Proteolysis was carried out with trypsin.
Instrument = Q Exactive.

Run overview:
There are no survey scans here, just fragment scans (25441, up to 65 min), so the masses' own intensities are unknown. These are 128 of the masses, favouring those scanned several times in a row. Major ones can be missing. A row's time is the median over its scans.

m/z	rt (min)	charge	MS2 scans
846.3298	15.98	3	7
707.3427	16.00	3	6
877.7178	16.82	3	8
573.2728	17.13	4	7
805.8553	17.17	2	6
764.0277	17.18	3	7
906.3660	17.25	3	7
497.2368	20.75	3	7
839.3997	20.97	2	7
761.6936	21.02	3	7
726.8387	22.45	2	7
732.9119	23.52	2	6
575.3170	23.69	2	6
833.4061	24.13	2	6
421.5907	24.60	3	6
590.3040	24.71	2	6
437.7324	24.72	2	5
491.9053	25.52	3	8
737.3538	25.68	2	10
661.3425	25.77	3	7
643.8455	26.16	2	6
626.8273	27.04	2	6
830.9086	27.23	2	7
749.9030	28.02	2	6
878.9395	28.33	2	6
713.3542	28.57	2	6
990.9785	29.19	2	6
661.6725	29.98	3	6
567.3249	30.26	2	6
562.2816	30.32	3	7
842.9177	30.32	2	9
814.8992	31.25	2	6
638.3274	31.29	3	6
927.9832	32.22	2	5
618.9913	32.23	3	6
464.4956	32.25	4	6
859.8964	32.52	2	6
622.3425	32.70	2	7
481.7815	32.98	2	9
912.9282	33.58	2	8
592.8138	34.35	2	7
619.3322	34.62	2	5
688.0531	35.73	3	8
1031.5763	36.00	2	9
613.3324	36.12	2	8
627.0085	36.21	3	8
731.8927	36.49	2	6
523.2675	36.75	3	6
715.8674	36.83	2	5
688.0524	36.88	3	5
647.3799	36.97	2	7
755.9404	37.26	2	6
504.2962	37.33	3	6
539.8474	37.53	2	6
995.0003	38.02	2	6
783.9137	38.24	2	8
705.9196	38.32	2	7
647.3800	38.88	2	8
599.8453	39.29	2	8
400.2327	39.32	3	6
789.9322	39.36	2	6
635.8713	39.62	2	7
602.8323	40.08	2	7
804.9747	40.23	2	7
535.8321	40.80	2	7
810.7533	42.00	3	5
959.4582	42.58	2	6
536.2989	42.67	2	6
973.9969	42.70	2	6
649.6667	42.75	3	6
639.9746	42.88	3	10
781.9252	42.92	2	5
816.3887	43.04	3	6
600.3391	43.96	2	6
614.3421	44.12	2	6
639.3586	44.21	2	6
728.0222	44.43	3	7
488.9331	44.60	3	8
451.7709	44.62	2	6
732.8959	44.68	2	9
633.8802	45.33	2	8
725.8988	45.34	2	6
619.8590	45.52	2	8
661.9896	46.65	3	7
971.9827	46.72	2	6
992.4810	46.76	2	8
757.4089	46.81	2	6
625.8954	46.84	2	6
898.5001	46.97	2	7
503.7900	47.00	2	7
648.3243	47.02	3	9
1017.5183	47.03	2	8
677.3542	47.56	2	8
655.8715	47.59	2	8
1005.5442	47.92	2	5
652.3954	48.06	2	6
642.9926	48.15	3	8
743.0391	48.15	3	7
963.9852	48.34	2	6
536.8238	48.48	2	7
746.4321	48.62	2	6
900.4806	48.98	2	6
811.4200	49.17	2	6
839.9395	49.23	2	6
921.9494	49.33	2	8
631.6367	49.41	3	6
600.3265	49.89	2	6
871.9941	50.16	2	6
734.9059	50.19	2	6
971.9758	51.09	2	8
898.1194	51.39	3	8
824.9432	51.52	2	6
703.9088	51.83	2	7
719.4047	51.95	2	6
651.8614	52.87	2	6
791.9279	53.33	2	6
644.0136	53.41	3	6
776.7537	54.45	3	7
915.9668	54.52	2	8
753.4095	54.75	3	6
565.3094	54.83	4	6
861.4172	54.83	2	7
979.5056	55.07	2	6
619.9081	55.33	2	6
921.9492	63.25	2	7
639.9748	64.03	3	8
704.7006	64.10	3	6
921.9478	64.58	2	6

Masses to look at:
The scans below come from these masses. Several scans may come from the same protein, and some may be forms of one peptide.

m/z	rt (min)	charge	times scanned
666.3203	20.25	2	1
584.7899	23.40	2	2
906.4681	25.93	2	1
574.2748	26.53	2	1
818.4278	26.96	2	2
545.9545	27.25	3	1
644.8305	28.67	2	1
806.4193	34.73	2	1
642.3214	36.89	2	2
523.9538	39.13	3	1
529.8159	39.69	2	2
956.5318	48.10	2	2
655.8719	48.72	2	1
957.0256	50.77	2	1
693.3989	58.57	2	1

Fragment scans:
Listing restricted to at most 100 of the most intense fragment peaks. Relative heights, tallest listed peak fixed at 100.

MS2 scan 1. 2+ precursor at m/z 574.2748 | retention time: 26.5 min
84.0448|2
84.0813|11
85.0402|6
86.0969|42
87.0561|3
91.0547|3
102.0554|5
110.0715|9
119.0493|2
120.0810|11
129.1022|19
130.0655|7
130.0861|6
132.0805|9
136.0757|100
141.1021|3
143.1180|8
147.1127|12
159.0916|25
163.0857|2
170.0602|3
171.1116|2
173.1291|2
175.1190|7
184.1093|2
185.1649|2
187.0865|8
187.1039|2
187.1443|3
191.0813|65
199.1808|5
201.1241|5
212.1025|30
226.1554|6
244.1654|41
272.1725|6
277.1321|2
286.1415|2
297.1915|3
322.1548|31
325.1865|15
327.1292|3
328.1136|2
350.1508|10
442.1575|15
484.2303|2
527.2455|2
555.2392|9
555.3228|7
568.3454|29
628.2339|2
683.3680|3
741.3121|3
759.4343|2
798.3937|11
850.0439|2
Peak identities:
- 84.0813: immonium K-NH3
- 86.0969: immonium L/I
- 87.0561: immonium N
- 129.1022: y1-H2O
- 130.0861: y1-NH3
- 136.0757: immonium Y
- 147.1127: y1
- 159.0916: immonium W
- 184.1093: int PN-CO
- 212.1025: int PN
- 226.1554: y2-H2O
- 244.1654: y2
- 322.1548: a2
- 325.1865: int PNI
- 327.1292: int DPN
- 328.1136: int DDP
- 350.1508: b2
- 442.1575: int DDPN
- 484.2303: y8-NH3²⁺
- 568.3454: y5
- 683.3680: y6
- 798.3937: y7
Candidate peptides:
1) YWDDPNIPK	0.98

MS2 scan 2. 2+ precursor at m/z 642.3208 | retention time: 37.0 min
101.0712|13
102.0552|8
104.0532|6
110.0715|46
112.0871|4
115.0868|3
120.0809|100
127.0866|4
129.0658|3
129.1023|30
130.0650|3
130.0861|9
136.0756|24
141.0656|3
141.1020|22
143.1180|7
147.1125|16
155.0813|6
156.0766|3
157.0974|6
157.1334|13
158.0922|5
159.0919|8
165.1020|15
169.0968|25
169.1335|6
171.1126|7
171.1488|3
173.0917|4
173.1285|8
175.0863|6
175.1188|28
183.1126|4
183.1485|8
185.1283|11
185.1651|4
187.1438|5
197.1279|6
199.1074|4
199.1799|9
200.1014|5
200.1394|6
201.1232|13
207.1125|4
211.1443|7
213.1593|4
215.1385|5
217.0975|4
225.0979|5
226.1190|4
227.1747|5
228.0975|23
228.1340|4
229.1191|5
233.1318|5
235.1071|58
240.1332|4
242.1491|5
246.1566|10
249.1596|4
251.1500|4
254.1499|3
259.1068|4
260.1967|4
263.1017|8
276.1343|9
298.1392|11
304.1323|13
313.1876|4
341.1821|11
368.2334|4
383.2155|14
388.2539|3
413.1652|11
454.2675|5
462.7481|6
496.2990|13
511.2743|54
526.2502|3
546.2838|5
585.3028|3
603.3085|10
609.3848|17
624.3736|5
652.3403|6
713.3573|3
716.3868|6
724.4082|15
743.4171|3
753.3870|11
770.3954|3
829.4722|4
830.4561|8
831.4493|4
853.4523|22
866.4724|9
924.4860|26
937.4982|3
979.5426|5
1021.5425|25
Peak identities:
- 102.0552: immonium E
- 110.0715: immonium H
- 112.0871: immonium R-NH3
- 120.0809: immonium F
- 141.1020: int PA-CO
- 158.0922: y1-NH3
- 169.0968: int PA
- 175.1188: y1
- 199.1799: int LL-CO
- 201.1232: int DL-CO
- 227.1747: int LL
- 229.1191: int DL
- 235.1071: a2
- 246.1566: y2
- 251.1500: int LH
- 263.1017: b2
- 298.1392: int PAE
- 383.2155: y3
- 413.1652: int PAED
- 462.7481: y8²⁺
- 496.2990: y4
- 511.2743: y9²⁺
- 526.2502: int PAEDL
- 609.3848: y5
- 724.4082: y6
- 853.4523: y7
- 924.4860: y8
- 1021.5425: y9
Candidate peptides:
1) DFPAEDLLHAR	0.99

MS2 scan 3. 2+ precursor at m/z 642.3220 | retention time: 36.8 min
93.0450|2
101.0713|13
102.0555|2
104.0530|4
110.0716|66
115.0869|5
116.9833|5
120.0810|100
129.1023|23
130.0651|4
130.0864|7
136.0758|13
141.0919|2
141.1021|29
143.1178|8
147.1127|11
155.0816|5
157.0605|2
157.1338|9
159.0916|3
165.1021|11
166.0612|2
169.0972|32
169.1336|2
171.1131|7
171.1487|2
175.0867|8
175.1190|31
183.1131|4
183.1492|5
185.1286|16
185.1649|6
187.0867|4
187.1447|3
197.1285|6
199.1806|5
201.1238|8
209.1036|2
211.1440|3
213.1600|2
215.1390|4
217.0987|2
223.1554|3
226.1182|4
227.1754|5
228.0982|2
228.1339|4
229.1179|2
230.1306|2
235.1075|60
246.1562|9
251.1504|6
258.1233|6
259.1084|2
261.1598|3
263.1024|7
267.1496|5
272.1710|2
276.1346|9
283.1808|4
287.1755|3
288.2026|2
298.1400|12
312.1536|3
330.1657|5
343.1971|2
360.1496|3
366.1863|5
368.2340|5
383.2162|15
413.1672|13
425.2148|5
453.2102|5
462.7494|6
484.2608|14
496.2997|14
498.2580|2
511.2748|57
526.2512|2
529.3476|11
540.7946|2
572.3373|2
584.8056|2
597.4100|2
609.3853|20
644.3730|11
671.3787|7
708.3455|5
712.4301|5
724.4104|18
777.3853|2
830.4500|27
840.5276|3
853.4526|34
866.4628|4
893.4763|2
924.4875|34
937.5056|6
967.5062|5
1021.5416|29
The same precursor as scan 2 and at about the same time. Recurring here: that scan's y4, y5, y6, y7, y8, y8²⁺, y9 and y9²⁺.
Peak identities:
- 102.0555: immonium E
- 110.0716: immonium H
- 120.0810: immonium F
- 141.1021: int PA-CO
- 169.0972: int PA
- 175.1190: y1
- 199.1806: int LL-CO
- 201.1238: int DL-CO
- 209.1036: int HA
- 223.1554: int LH-CO
- 227.1754: int LL
- 229.1179: int DL
- 235.1075: a2
- 246.1562: y2
- 251.1504: int LH
- 263.1024: b2
- 298.1400: int PAE
- 366.1863: y3-NH3
- 383.2162: y3
- 413.1672: int PAED
- 462.7494: y8²⁺
- 496.2997: y4
- 511.2748: y9²⁺
- 526.2512: int PAEDL
- 584.8056: y10²⁺
- 609.3853: y5
- 724.4104: y6
- 853.4526: y7
- 924.4875: y8
- 1021.5416: y9
Candidate peptides:
1) DFPAEDLLHAR	0.99

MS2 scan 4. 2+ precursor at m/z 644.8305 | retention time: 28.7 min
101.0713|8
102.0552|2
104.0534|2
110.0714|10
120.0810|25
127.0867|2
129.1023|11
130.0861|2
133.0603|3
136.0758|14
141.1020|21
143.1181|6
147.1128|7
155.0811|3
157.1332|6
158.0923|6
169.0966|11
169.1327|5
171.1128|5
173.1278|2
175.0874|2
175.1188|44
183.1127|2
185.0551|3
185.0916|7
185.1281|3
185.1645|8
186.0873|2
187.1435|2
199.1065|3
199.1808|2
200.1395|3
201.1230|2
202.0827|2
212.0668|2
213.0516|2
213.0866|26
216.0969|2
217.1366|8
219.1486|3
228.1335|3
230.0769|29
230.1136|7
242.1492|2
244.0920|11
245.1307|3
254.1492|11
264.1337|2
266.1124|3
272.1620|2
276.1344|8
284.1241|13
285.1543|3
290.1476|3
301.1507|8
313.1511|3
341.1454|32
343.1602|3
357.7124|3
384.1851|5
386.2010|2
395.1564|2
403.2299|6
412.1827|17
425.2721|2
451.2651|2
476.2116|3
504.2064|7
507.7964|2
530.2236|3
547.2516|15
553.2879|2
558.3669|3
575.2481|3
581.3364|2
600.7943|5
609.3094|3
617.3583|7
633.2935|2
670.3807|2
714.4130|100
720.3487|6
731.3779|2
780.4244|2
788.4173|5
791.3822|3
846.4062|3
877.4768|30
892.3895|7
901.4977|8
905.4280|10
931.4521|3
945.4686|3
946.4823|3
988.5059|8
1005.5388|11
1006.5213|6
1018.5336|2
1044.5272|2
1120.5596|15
Peak identities:
- 101.0713: immonium Q
- 136.0758: immonium Y
- 141.1020: a2
- 158.0923: y1-NH3
- 169.0966: b2
- 171.1128: int PT-CO
- 175.1188: y1
- 185.0916: int PD-CO
- 199.1065: int PT
- 213.0866: int PD
- 216.0969: int DQ-CO
- 244.0920: int DQ
- 266.1124: b3-H2O
- 284.1241: b3
- 290.1476: y2
- 341.1454: int PDQ
- 357.7124: y6²⁺
- 384.1851: a4
- 386.2010: y3-NH3
- 395.1564: b4-NH3
- 403.2299: y3
- 412.1827: b4
- 425.2721: int PTIL
- 504.2064: int PDQY
- 547.2516: a5
- 575.2481: b5
- 600.7943: y10-NH3²⁺
- 609.3094: y10²⁺
- 617.3583: y5
- 714.4130: y6
- 877.4768: y7
- 988.5059: y8-NH3
- 1005.5388: y8
- 1120.5596: y9
Candidate peptides:
1) APDQYPTILDR	0.99

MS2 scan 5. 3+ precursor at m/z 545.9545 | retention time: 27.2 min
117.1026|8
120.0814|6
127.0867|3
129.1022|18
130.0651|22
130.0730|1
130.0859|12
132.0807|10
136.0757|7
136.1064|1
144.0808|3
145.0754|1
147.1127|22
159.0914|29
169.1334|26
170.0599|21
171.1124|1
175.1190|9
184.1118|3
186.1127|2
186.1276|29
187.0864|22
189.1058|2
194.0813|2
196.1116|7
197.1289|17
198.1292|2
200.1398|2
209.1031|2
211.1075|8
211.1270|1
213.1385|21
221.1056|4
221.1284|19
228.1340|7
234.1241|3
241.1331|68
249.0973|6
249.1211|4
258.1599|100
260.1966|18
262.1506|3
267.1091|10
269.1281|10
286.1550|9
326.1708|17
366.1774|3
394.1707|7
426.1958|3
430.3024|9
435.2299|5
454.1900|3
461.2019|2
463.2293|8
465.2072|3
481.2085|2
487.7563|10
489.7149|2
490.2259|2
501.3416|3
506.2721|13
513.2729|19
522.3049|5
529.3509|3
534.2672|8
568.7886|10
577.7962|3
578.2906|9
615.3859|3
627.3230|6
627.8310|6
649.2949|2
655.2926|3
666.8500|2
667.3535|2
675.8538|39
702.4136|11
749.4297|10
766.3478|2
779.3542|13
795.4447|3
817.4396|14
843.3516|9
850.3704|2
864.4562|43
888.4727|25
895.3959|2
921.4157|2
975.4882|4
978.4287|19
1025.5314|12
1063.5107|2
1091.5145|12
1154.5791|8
Peak identities:
- 129.1022: y1-H2O
- 130.0859: y1-NH3
- 147.1127: y1
- 159.0914: immonium W
- 258.1599: a2
- 260.1966: y2
- 286.1550: b2
- 326.1708: int PVE
- 366.1774: int VEH
- 430.3024: y4
- 463.2293: int PVEH
- 501.3416: y5
- 513.2729: y10²⁺
- 534.2672: int PVEHA
- 568.7886: y11-H2O²⁺
- 577.7962: y11²⁺
- 615.3859: y6
- 627.3230: y12²⁺
- 649.2949: int PVEHAD
- 666.8500: y13-H2O²⁺
- 667.3535: y13-H2O²⁺+i
- 675.8538: y13²⁺
- 702.4136: y7
- 817.4396: y8
- 888.4727: y9
- 1025.5314: y10
- 1154.5791: y11
Candidate peptides:
1) WVPVEHADSNAGLLK	0.99

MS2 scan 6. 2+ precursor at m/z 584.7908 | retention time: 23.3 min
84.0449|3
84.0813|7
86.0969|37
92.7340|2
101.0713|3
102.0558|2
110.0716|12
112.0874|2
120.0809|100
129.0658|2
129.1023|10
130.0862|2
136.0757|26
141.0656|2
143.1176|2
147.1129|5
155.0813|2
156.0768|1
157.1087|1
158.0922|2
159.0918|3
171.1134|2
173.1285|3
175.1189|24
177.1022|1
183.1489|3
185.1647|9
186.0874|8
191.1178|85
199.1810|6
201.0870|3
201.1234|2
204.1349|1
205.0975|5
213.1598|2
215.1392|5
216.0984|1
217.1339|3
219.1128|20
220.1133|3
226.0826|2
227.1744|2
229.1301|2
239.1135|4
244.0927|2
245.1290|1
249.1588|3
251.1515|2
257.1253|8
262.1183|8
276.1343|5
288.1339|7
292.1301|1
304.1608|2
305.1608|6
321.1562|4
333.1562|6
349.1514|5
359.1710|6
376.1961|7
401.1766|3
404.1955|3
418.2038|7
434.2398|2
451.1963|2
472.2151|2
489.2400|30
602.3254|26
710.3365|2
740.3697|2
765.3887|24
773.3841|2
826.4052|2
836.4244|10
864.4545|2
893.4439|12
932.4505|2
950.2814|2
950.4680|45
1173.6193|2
Peak identities:
- 84.0449: immonium E-H2O
- 86.0969: immonium L/I
- 101.0713: int GA-CO
- 102.0558: immonium E
- 112.0874: immonium R-NH3
- 120.0809: immonium F
- 129.0658: int GA
- 136.0757: immonium Y
- 157.1087: y1-H2O
- 158.0922: y1-NH3
- 175.1189: y1
- 177.1022: int FG-CO
- 186.0874: int AN
- 191.1178: a2
- 205.0975: int FG
- 216.0984: int NE-CO
- 219.1128: b2
- 226.0826: int NE-H2O
- 244.0927: int NE
- 262.1183: int FGG
- 276.1343: b3
- 292.1301: int GAY
- 304.1608: y2
- 305.1608: a4
- 333.1562: b4
- 349.1514: int GGAY
- 376.1961: a5
- 401.1766: y3-NH3
- 404.1955: b5
- 418.2038: y3
- 472.2151: y4-NH3
- 489.2400: y4
- 602.3254: y5
- 765.3887: y6
- 836.4244: y7
- 893.4439: y8
- 932.4505: y9-H2O
- 950.4680: y9
Candidate peptides:
1) AFGGAYIANER	0.99

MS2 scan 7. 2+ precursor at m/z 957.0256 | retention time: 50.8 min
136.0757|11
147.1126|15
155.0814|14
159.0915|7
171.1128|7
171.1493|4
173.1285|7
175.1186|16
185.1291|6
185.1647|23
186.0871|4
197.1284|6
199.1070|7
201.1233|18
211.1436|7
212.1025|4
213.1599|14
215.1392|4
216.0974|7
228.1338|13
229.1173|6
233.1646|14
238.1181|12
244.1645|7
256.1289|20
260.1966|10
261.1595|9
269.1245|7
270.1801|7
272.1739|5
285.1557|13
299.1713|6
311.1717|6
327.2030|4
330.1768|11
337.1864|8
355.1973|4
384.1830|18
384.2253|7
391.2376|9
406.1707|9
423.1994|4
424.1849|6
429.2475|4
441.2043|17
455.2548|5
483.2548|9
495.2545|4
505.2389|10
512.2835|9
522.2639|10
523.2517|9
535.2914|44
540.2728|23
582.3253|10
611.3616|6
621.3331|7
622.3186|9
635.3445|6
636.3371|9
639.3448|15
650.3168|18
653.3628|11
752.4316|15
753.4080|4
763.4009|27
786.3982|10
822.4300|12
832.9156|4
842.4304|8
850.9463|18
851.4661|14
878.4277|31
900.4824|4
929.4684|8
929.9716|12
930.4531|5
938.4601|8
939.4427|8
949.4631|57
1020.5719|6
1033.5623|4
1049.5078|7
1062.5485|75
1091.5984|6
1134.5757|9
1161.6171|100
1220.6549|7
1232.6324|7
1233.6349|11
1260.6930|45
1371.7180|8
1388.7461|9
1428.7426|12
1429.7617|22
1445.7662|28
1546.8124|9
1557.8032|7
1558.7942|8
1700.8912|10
Peak identities:
- 147.1126: y1
- 155.0814: int GP
- 171.1128: int PT-CO
- 185.1291: int LA
- 185.1647: a2
- 186.0871: int GQ
- 199.1070: int PT
- 201.1233: int DI-CO
- 213.1599: b2
- 228.1338: int QV
- 229.1173: int DI
- 238.1181: int GPT-H2O
- 256.1289: int GPT
- 260.1966: y2
- 270.1801: b3
- 285.1557: int GQV
- 327.2030: int QVV
- 355.1973: int VGPT
- 384.2253: int GQVV
- 391.2376: y3
- 483.2548: int PTGQV
- 535.2914: y5
- 582.3253: int PTGQVV
- 635.3445: b7-H2O
- 636.3371: b7-NH3
- 650.3168: y6
- 653.3628: b7
- 752.4316: b8
- 763.4009: y7
- 822.4300: y16²⁺
- 842.4304: y17-NH3²⁺
- 850.9463: y17²⁺
- 878.4277: y8
- 900.4824: y18²⁺
- 949.4631: y9
- 1062.5485: y10
- 1161.6171: y11
- 1260.6930: y12
- 1371.7180: y13-NH3
- 1388.7461: y13
- 1428.7426: y14-NH3
- 1445.7662: y14
- 1546.8124: y15
- 1700.8912: y17
Candidate peptides:
1) LVGPTGQVVLADIN[Deamidated]GSMLK	0.99

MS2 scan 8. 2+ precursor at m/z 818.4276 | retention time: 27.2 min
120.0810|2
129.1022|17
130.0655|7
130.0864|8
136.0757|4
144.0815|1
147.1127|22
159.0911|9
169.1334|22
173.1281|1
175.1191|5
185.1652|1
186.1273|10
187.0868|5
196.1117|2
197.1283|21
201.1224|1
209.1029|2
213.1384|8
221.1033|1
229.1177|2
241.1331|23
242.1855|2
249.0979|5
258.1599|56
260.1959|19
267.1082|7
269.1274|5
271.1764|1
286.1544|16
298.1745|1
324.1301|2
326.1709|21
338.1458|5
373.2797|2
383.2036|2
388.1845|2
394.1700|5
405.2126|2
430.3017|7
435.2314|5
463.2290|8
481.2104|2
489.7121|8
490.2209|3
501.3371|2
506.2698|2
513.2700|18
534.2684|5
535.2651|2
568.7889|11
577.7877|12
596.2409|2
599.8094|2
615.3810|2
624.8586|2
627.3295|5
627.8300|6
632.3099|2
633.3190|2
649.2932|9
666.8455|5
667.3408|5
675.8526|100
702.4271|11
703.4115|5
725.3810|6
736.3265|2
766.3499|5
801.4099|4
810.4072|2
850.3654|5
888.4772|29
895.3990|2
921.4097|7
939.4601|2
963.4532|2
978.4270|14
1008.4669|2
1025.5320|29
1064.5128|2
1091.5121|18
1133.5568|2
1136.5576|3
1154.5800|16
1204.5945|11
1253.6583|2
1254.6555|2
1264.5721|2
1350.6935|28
Same neutral mass as scan 5, at another charge and at about the same time. Shared peaks include that scan's y6, y9, y10, y10²⁺, y11, y11²⁺, y12²⁺ and y13²⁺.
Peak identities:
- 129.1022: y1-H2O
- 130.0864: y1-NH3
- 147.1127: y1
- 159.0911: immonium W
- 169.1334: int VP-CO
- 197.1283: int VP
- 201.1224: int VE-CO
- 209.1029: int HA
- 229.1177: int VE
- 242.1855: y2-H2O
- 249.0979: int EH-H2O
- 258.1599: a2
- 260.1959: y2
- 267.1082: int EH
- 286.1544: b2
- 324.1301: int HAD
- 326.1709: int PVE
- 338.1458: int EHA
- 373.2797: y3
- 383.2036: b3
- 430.3017: y4
- 463.2290: int PVEH
- 501.3371: y5
- 513.2700: y10²⁺
- 534.2684: int PVEHA
- 568.7889: y11-H2O²⁺
- 577.7877: y11²⁺
- 615.3810: y6
- 627.3295: y12²⁺
- 627.8300: y12²⁺+i
- 649.2932: int PVEHAD
- 666.8455: y13-H2O²⁺
- 667.3408: y13-NH3²⁺
- 675.8526: y13²⁺
- 725.3810: y14²⁺
- 801.4099: b7-H2O
- 888.4772: y9
- 1025.5320: y10
- 1136.5576: y11-H2O
- 1154.5800: y11
- 1253.6583: y12
- 1254.6555: y12+i
- 1350.6935: y13
Candidate peptides:
1) WVPVEHADSNAGLLK	0.99

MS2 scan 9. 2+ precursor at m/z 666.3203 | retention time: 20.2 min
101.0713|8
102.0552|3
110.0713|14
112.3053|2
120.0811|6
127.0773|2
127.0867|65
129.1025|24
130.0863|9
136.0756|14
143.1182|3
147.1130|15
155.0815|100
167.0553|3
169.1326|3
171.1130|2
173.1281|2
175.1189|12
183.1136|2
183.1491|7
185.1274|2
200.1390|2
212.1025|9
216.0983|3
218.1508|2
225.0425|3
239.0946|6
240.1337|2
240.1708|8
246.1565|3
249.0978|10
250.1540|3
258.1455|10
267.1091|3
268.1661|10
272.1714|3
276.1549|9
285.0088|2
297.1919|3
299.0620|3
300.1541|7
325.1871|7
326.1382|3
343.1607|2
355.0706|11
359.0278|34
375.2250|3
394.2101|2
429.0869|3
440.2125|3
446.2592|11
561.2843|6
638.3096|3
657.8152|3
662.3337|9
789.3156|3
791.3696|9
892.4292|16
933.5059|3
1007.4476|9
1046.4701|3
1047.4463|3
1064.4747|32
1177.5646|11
Peak identities:
- 102.0552: immonium E
- 127.0867: a2
- 129.1025: y1-H2O
- 130.0863: y1-NH3
- 143.1182: int LG-CO
- 147.1130: y1
- 155.0815: b2
- 171.1130: int LG
- 240.1708: a3
- 250.1540: b3-H2O
- 258.1455: y2-H2O
- 268.1661: b3
- 276.1549: y2
- 297.1919: a4
- 300.1541: int AVE
- 325.1871: b4
- 375.2250: y3
- 440.2125: b5
- 446.2592: y4
- 561.2843: y5
- 657.8152: prec-NH3²⁺
- 662.3337: y6
- 791.3696: y7
- 892.4292: y8
- 1007.4476: y9
- 1046.4701: y10-H2O
- 1047.4463: y10-NH3
- 1064.4747: y10
- 1177.5646: y11
Candidate peptides:
1) GPLGN[Deamidated]TETDAVEK	0.99

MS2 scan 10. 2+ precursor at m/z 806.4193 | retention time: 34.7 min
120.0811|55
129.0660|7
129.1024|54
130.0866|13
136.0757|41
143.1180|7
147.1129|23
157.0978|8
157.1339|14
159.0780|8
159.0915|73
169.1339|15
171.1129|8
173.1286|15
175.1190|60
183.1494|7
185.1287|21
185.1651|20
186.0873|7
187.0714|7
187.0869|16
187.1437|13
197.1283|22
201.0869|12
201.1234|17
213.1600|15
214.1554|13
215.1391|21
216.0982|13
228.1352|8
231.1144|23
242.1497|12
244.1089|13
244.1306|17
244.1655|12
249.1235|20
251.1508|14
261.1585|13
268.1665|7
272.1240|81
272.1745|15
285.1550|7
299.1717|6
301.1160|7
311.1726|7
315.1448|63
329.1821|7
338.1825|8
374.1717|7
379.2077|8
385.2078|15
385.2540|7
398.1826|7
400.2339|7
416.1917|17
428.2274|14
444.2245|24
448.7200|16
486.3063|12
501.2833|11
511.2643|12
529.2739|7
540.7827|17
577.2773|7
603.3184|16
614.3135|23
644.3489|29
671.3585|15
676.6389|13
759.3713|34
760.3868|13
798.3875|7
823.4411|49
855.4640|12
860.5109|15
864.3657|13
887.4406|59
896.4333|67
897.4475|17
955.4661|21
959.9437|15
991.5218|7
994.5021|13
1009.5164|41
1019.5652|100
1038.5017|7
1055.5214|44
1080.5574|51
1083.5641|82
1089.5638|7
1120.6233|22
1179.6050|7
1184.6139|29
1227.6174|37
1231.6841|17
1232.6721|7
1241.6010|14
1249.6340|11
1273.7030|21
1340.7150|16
Peak identities:
- 120.0811: immonium F
- 175.1190: y1
- 244.1306: a3
- 272.1240: b3
- 385.2078: b4
- 448.7200: y7²⁺
- 540.7827: y9²⁺
- 603.3184: b6
- 614.3135: y10²⁺
- 644.3489: y5
- 759.3713: y6
- 896.4333: y7
- 991.5218: y8-H2O
- 1009.5164: y8
- 1080.5574: y9
- 1227.6174: y10
- 1340.7150: y11
Candidate peptides:
1) DGVLFALHDNNLQR	0.99

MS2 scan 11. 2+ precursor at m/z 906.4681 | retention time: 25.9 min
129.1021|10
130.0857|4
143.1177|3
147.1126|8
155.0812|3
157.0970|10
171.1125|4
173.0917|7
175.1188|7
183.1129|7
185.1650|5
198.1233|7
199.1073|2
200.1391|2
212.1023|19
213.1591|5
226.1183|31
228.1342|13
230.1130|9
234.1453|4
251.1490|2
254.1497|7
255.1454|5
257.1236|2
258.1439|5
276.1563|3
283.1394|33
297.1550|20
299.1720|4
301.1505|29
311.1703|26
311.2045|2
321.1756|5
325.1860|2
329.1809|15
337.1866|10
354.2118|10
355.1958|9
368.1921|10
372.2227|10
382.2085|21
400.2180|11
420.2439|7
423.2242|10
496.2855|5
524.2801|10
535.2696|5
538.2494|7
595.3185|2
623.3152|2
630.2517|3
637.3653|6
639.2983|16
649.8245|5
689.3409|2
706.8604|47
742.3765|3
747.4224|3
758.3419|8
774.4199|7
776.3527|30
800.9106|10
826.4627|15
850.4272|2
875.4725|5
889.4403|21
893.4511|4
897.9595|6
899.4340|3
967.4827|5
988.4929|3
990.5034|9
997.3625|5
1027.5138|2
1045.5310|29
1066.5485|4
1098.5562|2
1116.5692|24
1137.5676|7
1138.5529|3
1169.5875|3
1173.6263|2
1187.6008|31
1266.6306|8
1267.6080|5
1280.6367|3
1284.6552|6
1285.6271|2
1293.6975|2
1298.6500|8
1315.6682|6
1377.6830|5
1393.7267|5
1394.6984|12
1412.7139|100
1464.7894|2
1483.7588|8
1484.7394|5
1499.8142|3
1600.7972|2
Peak identities:
- 129.1021: a2
- 130.0857: y1-NH3
- 147.1126: y1
- 155.0812: int AT-H2O
- 157.0970: b2
- 173.0917: int AT
- 185.1650: int VI-CO
- 198.1233: int PQ-CO
- 200.1391: a3
- 212.1023: int GAT-H2O
- 213.1591: int VI
- 226.1183: int PQ
- 228.1342: b3
- 230.1130: int GAT
- 251.1490: int IH
- 258.1439: y2-H2O
- 276.1563: y2
- 297.1550: int APQ
- 299.1720: int AAGV
- 301.1505: int GATA
- 311.1703: b4-H2O
- 329.1809: b4
- 368.1921: int APQA
- 372.2227: a5
- 382.2085: b5-H2O
- 400.2180: b5
- 423.2242: y3
- 524.2801: int PQAAGV
- 538.2494: y4
- 639.2983: y5
- 649.8245: y12-NH3²⁺
- 706.8604: y13²⁺
- 742.3765: y14²⁺
- 758.3419: y6-H2O
- 776.3527: y6
- 889.4403: y7
- 897.9595: prec-NH3²⁺
- 1027.5138: y9-H2O
- 1045.5310: y9
- 1098.5562: y10-H2O
- 1116.5692: y10
- 1169.5875: y11-H2O
- 1173.6263: b13
- 1187.6008: y11
- 1298.6500: y12-NH3
- 1315.6682: y12
- 1394.6984: y13-H2O
- 1412.7139: y13
- 1483.7588: y14
Candidate peptides:
1) VGATAPQAAGVIHTDFEK	0.99

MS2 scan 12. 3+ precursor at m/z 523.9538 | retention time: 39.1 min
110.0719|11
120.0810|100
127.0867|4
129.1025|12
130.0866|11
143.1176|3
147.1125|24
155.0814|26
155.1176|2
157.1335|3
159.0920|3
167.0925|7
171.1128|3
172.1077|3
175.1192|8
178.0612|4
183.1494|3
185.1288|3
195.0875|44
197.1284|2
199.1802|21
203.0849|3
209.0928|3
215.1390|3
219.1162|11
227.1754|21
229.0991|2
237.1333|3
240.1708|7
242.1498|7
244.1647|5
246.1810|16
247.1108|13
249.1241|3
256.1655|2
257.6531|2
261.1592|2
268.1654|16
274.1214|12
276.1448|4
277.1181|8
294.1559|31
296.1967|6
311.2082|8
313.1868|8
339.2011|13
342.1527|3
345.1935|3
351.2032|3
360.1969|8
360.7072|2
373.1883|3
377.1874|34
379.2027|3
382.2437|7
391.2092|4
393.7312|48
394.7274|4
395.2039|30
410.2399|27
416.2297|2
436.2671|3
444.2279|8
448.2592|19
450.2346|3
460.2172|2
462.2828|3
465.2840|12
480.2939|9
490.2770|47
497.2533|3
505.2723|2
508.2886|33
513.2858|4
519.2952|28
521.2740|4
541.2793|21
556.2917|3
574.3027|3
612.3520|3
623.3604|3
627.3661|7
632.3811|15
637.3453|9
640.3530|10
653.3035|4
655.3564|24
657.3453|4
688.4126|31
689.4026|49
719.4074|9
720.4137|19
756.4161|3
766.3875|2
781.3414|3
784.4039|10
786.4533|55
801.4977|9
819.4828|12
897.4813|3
Peak identities:
- 110.0719: immonium H
- 120.0810: immonium F
- 127.0867: int PG-CO
- 129.1025: y1-H2O
- 130.0866: y1-NH3
- 143.1176: int GL-CO
- 147.1125: y1
- 155.0814: int PG
- 157.1335: int LA-CO
- 167.0925: a2
- 171.1128: int GL
- 185.1288: int LA
- 195.0875: b2
- 197.1284: int TI-H2O
- 203.0849: int AM
- 215.1390: int TI
- 237.1333: int HV
- 242.1498: int GLA
- 246.1810: y2
- 249.1241: int FE-CO
- 256.1655: int LAA
- 261.1592: int IF
- 268.1654: int PGL
- 274.1214: int AAM
- 276.1448: b3-H2O
- 277.1181: int FE
- 294.1559: b3
- 313.1868: int GLAA
- 339.2011: int PGLA
- 360.1969: y3-NH3
- 373.1883: int AAMV
- 393.7312: y8²⁺
- 395.2039: b4
- 410.2399: int PGLAA
- 448.2592: y4
- 480.2939: a5
- 490.2770: b5-H2O
- 508.2886: b5
- 519.2952: y5
- 541.2793: int PGLAAM
- 627.3661: a6
- 632.3811: y6
- 637.3453: b6-H2O
- 655.3564: b6
- 689.4026: y7
- 766.3875: b7-H2O
- 784.4039: b7
- 786.4533: y8
- 897.4813: y9-H2O
Candidate peptides:
1) GHVTIFEPGLAAMVK	0.99

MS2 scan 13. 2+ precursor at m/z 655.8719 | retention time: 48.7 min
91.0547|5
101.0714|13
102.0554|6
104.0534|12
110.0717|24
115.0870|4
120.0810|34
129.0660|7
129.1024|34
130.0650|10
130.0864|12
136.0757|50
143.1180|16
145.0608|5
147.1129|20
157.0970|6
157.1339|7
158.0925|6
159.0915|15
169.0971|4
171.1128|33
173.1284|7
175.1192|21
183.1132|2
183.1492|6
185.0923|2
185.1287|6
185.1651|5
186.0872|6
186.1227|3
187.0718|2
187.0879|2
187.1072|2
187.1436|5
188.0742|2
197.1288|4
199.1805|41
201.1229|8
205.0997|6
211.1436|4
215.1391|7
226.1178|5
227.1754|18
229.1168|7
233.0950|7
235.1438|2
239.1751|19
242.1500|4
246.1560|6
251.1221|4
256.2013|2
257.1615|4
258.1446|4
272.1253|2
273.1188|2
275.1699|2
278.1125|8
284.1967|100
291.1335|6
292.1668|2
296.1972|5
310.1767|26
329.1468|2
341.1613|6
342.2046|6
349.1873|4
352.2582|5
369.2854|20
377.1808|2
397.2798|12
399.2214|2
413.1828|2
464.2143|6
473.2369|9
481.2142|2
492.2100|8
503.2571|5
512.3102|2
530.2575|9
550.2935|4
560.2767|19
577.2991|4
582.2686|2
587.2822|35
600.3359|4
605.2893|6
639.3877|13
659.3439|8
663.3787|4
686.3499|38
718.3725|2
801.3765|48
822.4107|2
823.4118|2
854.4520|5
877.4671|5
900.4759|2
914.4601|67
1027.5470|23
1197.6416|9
Peak identities:
- 129.1024: y1-H2O
- 130.0864: y1-NH3
- 136.0757: immonium Y
- 143.1180: a2
- 147.1129: y1
- 157.0970: int VG
- 171.1128: b2
- 199.1805: int LI-CO
- 201.1229: int LD-CO
- 227.1754: int LI
- 229.1168: int LD
- 256.2013: a3
- 272.1253: int DVG
- 278.1125: int GGY
- 284.1967: b3
- 292.1668: y2-H2O
- 310.1767: y2
- 329.1468: int DVGG
- 342.2046: int ILD
- 369.2854: a4
- 377.1808: int VGGY
- 397.2798: b4
- 473.2369: y3
- 530.2575: y4
- 587.2822: y5
- 686.3499: y6
- 801.3765: y7
- 914.4601: y8
- 1027.5470: y9
- 1197.6416: y11
Candidate peptides:
1) LGLILDVGGYYK	0.99

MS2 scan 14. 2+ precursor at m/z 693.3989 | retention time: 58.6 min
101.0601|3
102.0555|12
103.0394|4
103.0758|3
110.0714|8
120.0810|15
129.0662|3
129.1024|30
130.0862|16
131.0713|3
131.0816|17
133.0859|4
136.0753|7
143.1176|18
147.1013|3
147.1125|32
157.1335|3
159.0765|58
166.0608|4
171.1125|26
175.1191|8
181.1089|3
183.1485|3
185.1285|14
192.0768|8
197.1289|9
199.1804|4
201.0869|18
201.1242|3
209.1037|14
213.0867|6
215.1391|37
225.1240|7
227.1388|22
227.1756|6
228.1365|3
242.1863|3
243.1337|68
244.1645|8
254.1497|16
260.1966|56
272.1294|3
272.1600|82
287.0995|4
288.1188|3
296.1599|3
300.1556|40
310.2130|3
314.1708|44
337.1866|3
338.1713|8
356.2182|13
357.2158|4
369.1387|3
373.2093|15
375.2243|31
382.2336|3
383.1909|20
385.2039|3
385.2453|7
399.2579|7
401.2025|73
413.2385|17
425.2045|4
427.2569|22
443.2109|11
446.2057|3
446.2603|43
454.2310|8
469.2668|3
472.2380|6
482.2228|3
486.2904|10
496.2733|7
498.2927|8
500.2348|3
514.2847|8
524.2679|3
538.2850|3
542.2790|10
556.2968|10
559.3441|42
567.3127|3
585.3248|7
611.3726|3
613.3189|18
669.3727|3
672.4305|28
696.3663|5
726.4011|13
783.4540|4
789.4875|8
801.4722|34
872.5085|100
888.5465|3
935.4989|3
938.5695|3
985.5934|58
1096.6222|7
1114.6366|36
Peak identities:
- 102.0555: immonium E
- 129.1024: y1-H2O
- 130.0862: y1-NH3
- 131.0816: a2
- 143.1176: int GL-CO
- 147.1125: y1
- 157.1335: int IA-CO
- 159.0765: b2
- 171.1125: int GL
- 185.1285: int IA
- 199.1804: int IL-CO
- 201.0869: int AE
- 215.1391: int LE-CO
- 225.1240: int LE-H2O
- 227.1756: int IL
- 242.1863: y2-H2O
- 243.1337: int LE
- 244.1645: a3
- 254.1497: b3-H2O
- 260.1966: y2
- 272.1600: b3
- 296.1599: int EIA-H2O
- 300.1556: int GLE
- 314.1708: int EIA
- 356.2182: int LEI
- 357.2158: y3-H2O
- 373.2093: a4
- 375.2243: y3
- 383.1909: b4-H2O
- 401.2025: b4
- 413.2385: int GLEI
- 427.2569: int LEIA
- 443.2109: int EIAE
- 446.2603: y4
- 486.2904: a5
- 496.2733: b5-H2O
- 514.2847: b5
- 559.3441: y5
- 567.3127: b6-H2O
- 585.3248: b6
- 672.4305: y6
- 783.4540: y7-H2O
- 801.4722: y7
- 872.5085: y8
- 985.5934: y9
- 1096.6222: y10-H2O
- 1114.6366: y10
Candidate peptides:
1) TGLEIAEILADLK	0.99

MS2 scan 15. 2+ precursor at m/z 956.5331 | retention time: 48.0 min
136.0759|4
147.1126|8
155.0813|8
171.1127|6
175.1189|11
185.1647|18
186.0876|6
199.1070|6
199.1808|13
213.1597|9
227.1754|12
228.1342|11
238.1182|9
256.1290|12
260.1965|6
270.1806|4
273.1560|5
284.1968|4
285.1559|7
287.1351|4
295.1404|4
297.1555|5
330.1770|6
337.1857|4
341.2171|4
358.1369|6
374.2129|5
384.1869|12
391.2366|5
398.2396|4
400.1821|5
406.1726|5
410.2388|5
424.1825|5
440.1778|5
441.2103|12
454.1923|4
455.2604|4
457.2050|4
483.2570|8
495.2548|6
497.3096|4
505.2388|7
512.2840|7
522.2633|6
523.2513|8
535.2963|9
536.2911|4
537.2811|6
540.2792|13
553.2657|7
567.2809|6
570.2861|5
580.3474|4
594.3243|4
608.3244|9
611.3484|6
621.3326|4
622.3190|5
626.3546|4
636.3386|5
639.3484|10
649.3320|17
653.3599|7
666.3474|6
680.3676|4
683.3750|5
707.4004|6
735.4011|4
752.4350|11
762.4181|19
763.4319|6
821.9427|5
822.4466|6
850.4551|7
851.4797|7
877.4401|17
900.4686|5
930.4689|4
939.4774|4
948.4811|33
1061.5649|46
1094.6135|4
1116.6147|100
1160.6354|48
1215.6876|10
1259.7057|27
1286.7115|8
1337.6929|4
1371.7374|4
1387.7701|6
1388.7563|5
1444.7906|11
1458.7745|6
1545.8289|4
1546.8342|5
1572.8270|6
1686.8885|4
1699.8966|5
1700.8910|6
Against scan 7, this peptide measures about 0.99 Da lighter. Recurring here: scan 7's b2, b3, b7, b8, y1, y2, y3 and y5. Shifted by that mass: scan 7's y6 to 649.3320, y7 to 762.4181, y8 to 877.4401, y9 to 948.4811, y10 to 1061.5649.
Peak identities:
- 147.1126: y1
- 185.1647: a2
- 213.1597: b2
- 238.1182: int GPT-H2O
- 256.1290: int GPT
- 260.1965: y2
- 270.1806: b3
- 284.1968: int VLA
- 285.1559: int GQV
- 287.1351: int TGQ
- 374.2129: y3-NH3
- 384.1869: int PTGQ
- 391.2366: y3
- 400.1821: int DING
- 483.2570: int PTGQV
- 535.2963: y5
- 636.3386: b7-NH3
- 649.3320: y6
- 653.3599: b7
- 735.4011: b8-NH3
- 752.4350: b8
- 762.4181: y7
- 821.9427: y16²⁺
- 822.4466: y16²⁺+i
- 850.4551: y17²⁺
- 877.4401: y8
- 930.4689: y9-H2O
- 948.4811: y9
- 1061.5649: y10
- 1160.6354: y11
- 1259.7057: y12
- 1387.7701: y13
- 1444.7906: y14
- 1545.8289: y15
- 1546.8342: y15+i
- 1699.8966: y17
- 1700.8910: y17+i
Candidate peptides:
1) LVGPTGQVVLADINGSMLK	0.99

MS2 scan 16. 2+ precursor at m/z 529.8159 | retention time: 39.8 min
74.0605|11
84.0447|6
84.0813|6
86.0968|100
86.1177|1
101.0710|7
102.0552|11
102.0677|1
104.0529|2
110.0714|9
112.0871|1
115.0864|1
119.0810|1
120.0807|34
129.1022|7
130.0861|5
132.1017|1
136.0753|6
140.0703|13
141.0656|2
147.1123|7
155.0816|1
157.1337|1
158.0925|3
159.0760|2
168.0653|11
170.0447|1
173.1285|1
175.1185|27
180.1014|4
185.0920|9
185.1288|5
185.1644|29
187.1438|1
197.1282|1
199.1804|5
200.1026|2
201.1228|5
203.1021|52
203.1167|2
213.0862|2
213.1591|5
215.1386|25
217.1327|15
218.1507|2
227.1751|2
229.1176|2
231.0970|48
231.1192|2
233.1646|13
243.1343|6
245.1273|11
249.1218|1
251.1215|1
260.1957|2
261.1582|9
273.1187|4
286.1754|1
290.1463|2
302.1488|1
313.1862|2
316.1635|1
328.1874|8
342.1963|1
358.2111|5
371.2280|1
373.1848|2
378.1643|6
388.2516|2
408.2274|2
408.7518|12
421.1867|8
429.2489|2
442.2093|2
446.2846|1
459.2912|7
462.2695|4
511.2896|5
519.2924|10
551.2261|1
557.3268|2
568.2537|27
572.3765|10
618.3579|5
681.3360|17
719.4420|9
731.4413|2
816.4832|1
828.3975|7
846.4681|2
Peak identities:
- 84.0447: immonium E-H2O
- 84.0813: immonium K-NH3
- 86.0968: immonium L/I
- 101.0710: immonium Q
- 102.0552: immonium E
- 120.0807: immonium F
- 129.1022: y1-H2O
- 130.0861: y1-NH3
- 147.1123: y1
- 215.1386: a2
- 243.1343: b2
- 260.1957: y2
- 313.1862: int LAQ
- 358.2111: int PFL
- 371.2280: y3-NH3
- 388.2516: y3
- 408.7518: y7²⁺
- 429.2489: int PFLA
- 459.2912: y4
- 572.3765: y5
- 719.4420: y6
Candidate peptides:
1) LEPFLAQLK	0.99
Further peaks fit a co-eluting peptide: TEFLFMDR, charge 2, m/z 529.75; its peaks: y1 175.1185, b2 231.0970, y2 290.1463, b3 378.1643, y3 421.1867, y4 568.2537, y5 681.3360

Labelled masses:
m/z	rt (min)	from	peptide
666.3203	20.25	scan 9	GPLGN[Deamidated]TETDAVEK
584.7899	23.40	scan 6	AFGGAYIANER
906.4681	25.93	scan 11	VGATAPQAAGVIHTDFEK
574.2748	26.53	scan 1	YWDDPNIPK
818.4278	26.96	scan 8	WVPVEHADSNAGLLK
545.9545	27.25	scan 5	WVPVEHADSNAGLLK
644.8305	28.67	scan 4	APDQYPTILDR
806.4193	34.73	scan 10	DGVLFALHDNNLQR
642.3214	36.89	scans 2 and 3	DFPAEDLLHAR
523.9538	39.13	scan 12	GHVTIFEPGLAAMVK
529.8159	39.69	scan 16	LEPFLAQLK
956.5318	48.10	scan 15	LVGPTGQVVLADINGSMLK
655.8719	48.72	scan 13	LGLILDVGGYYK
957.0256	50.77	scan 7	LVGPTGQVVLADIN[Deamidated]GSMLK
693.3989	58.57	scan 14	TGLEIAEILADLK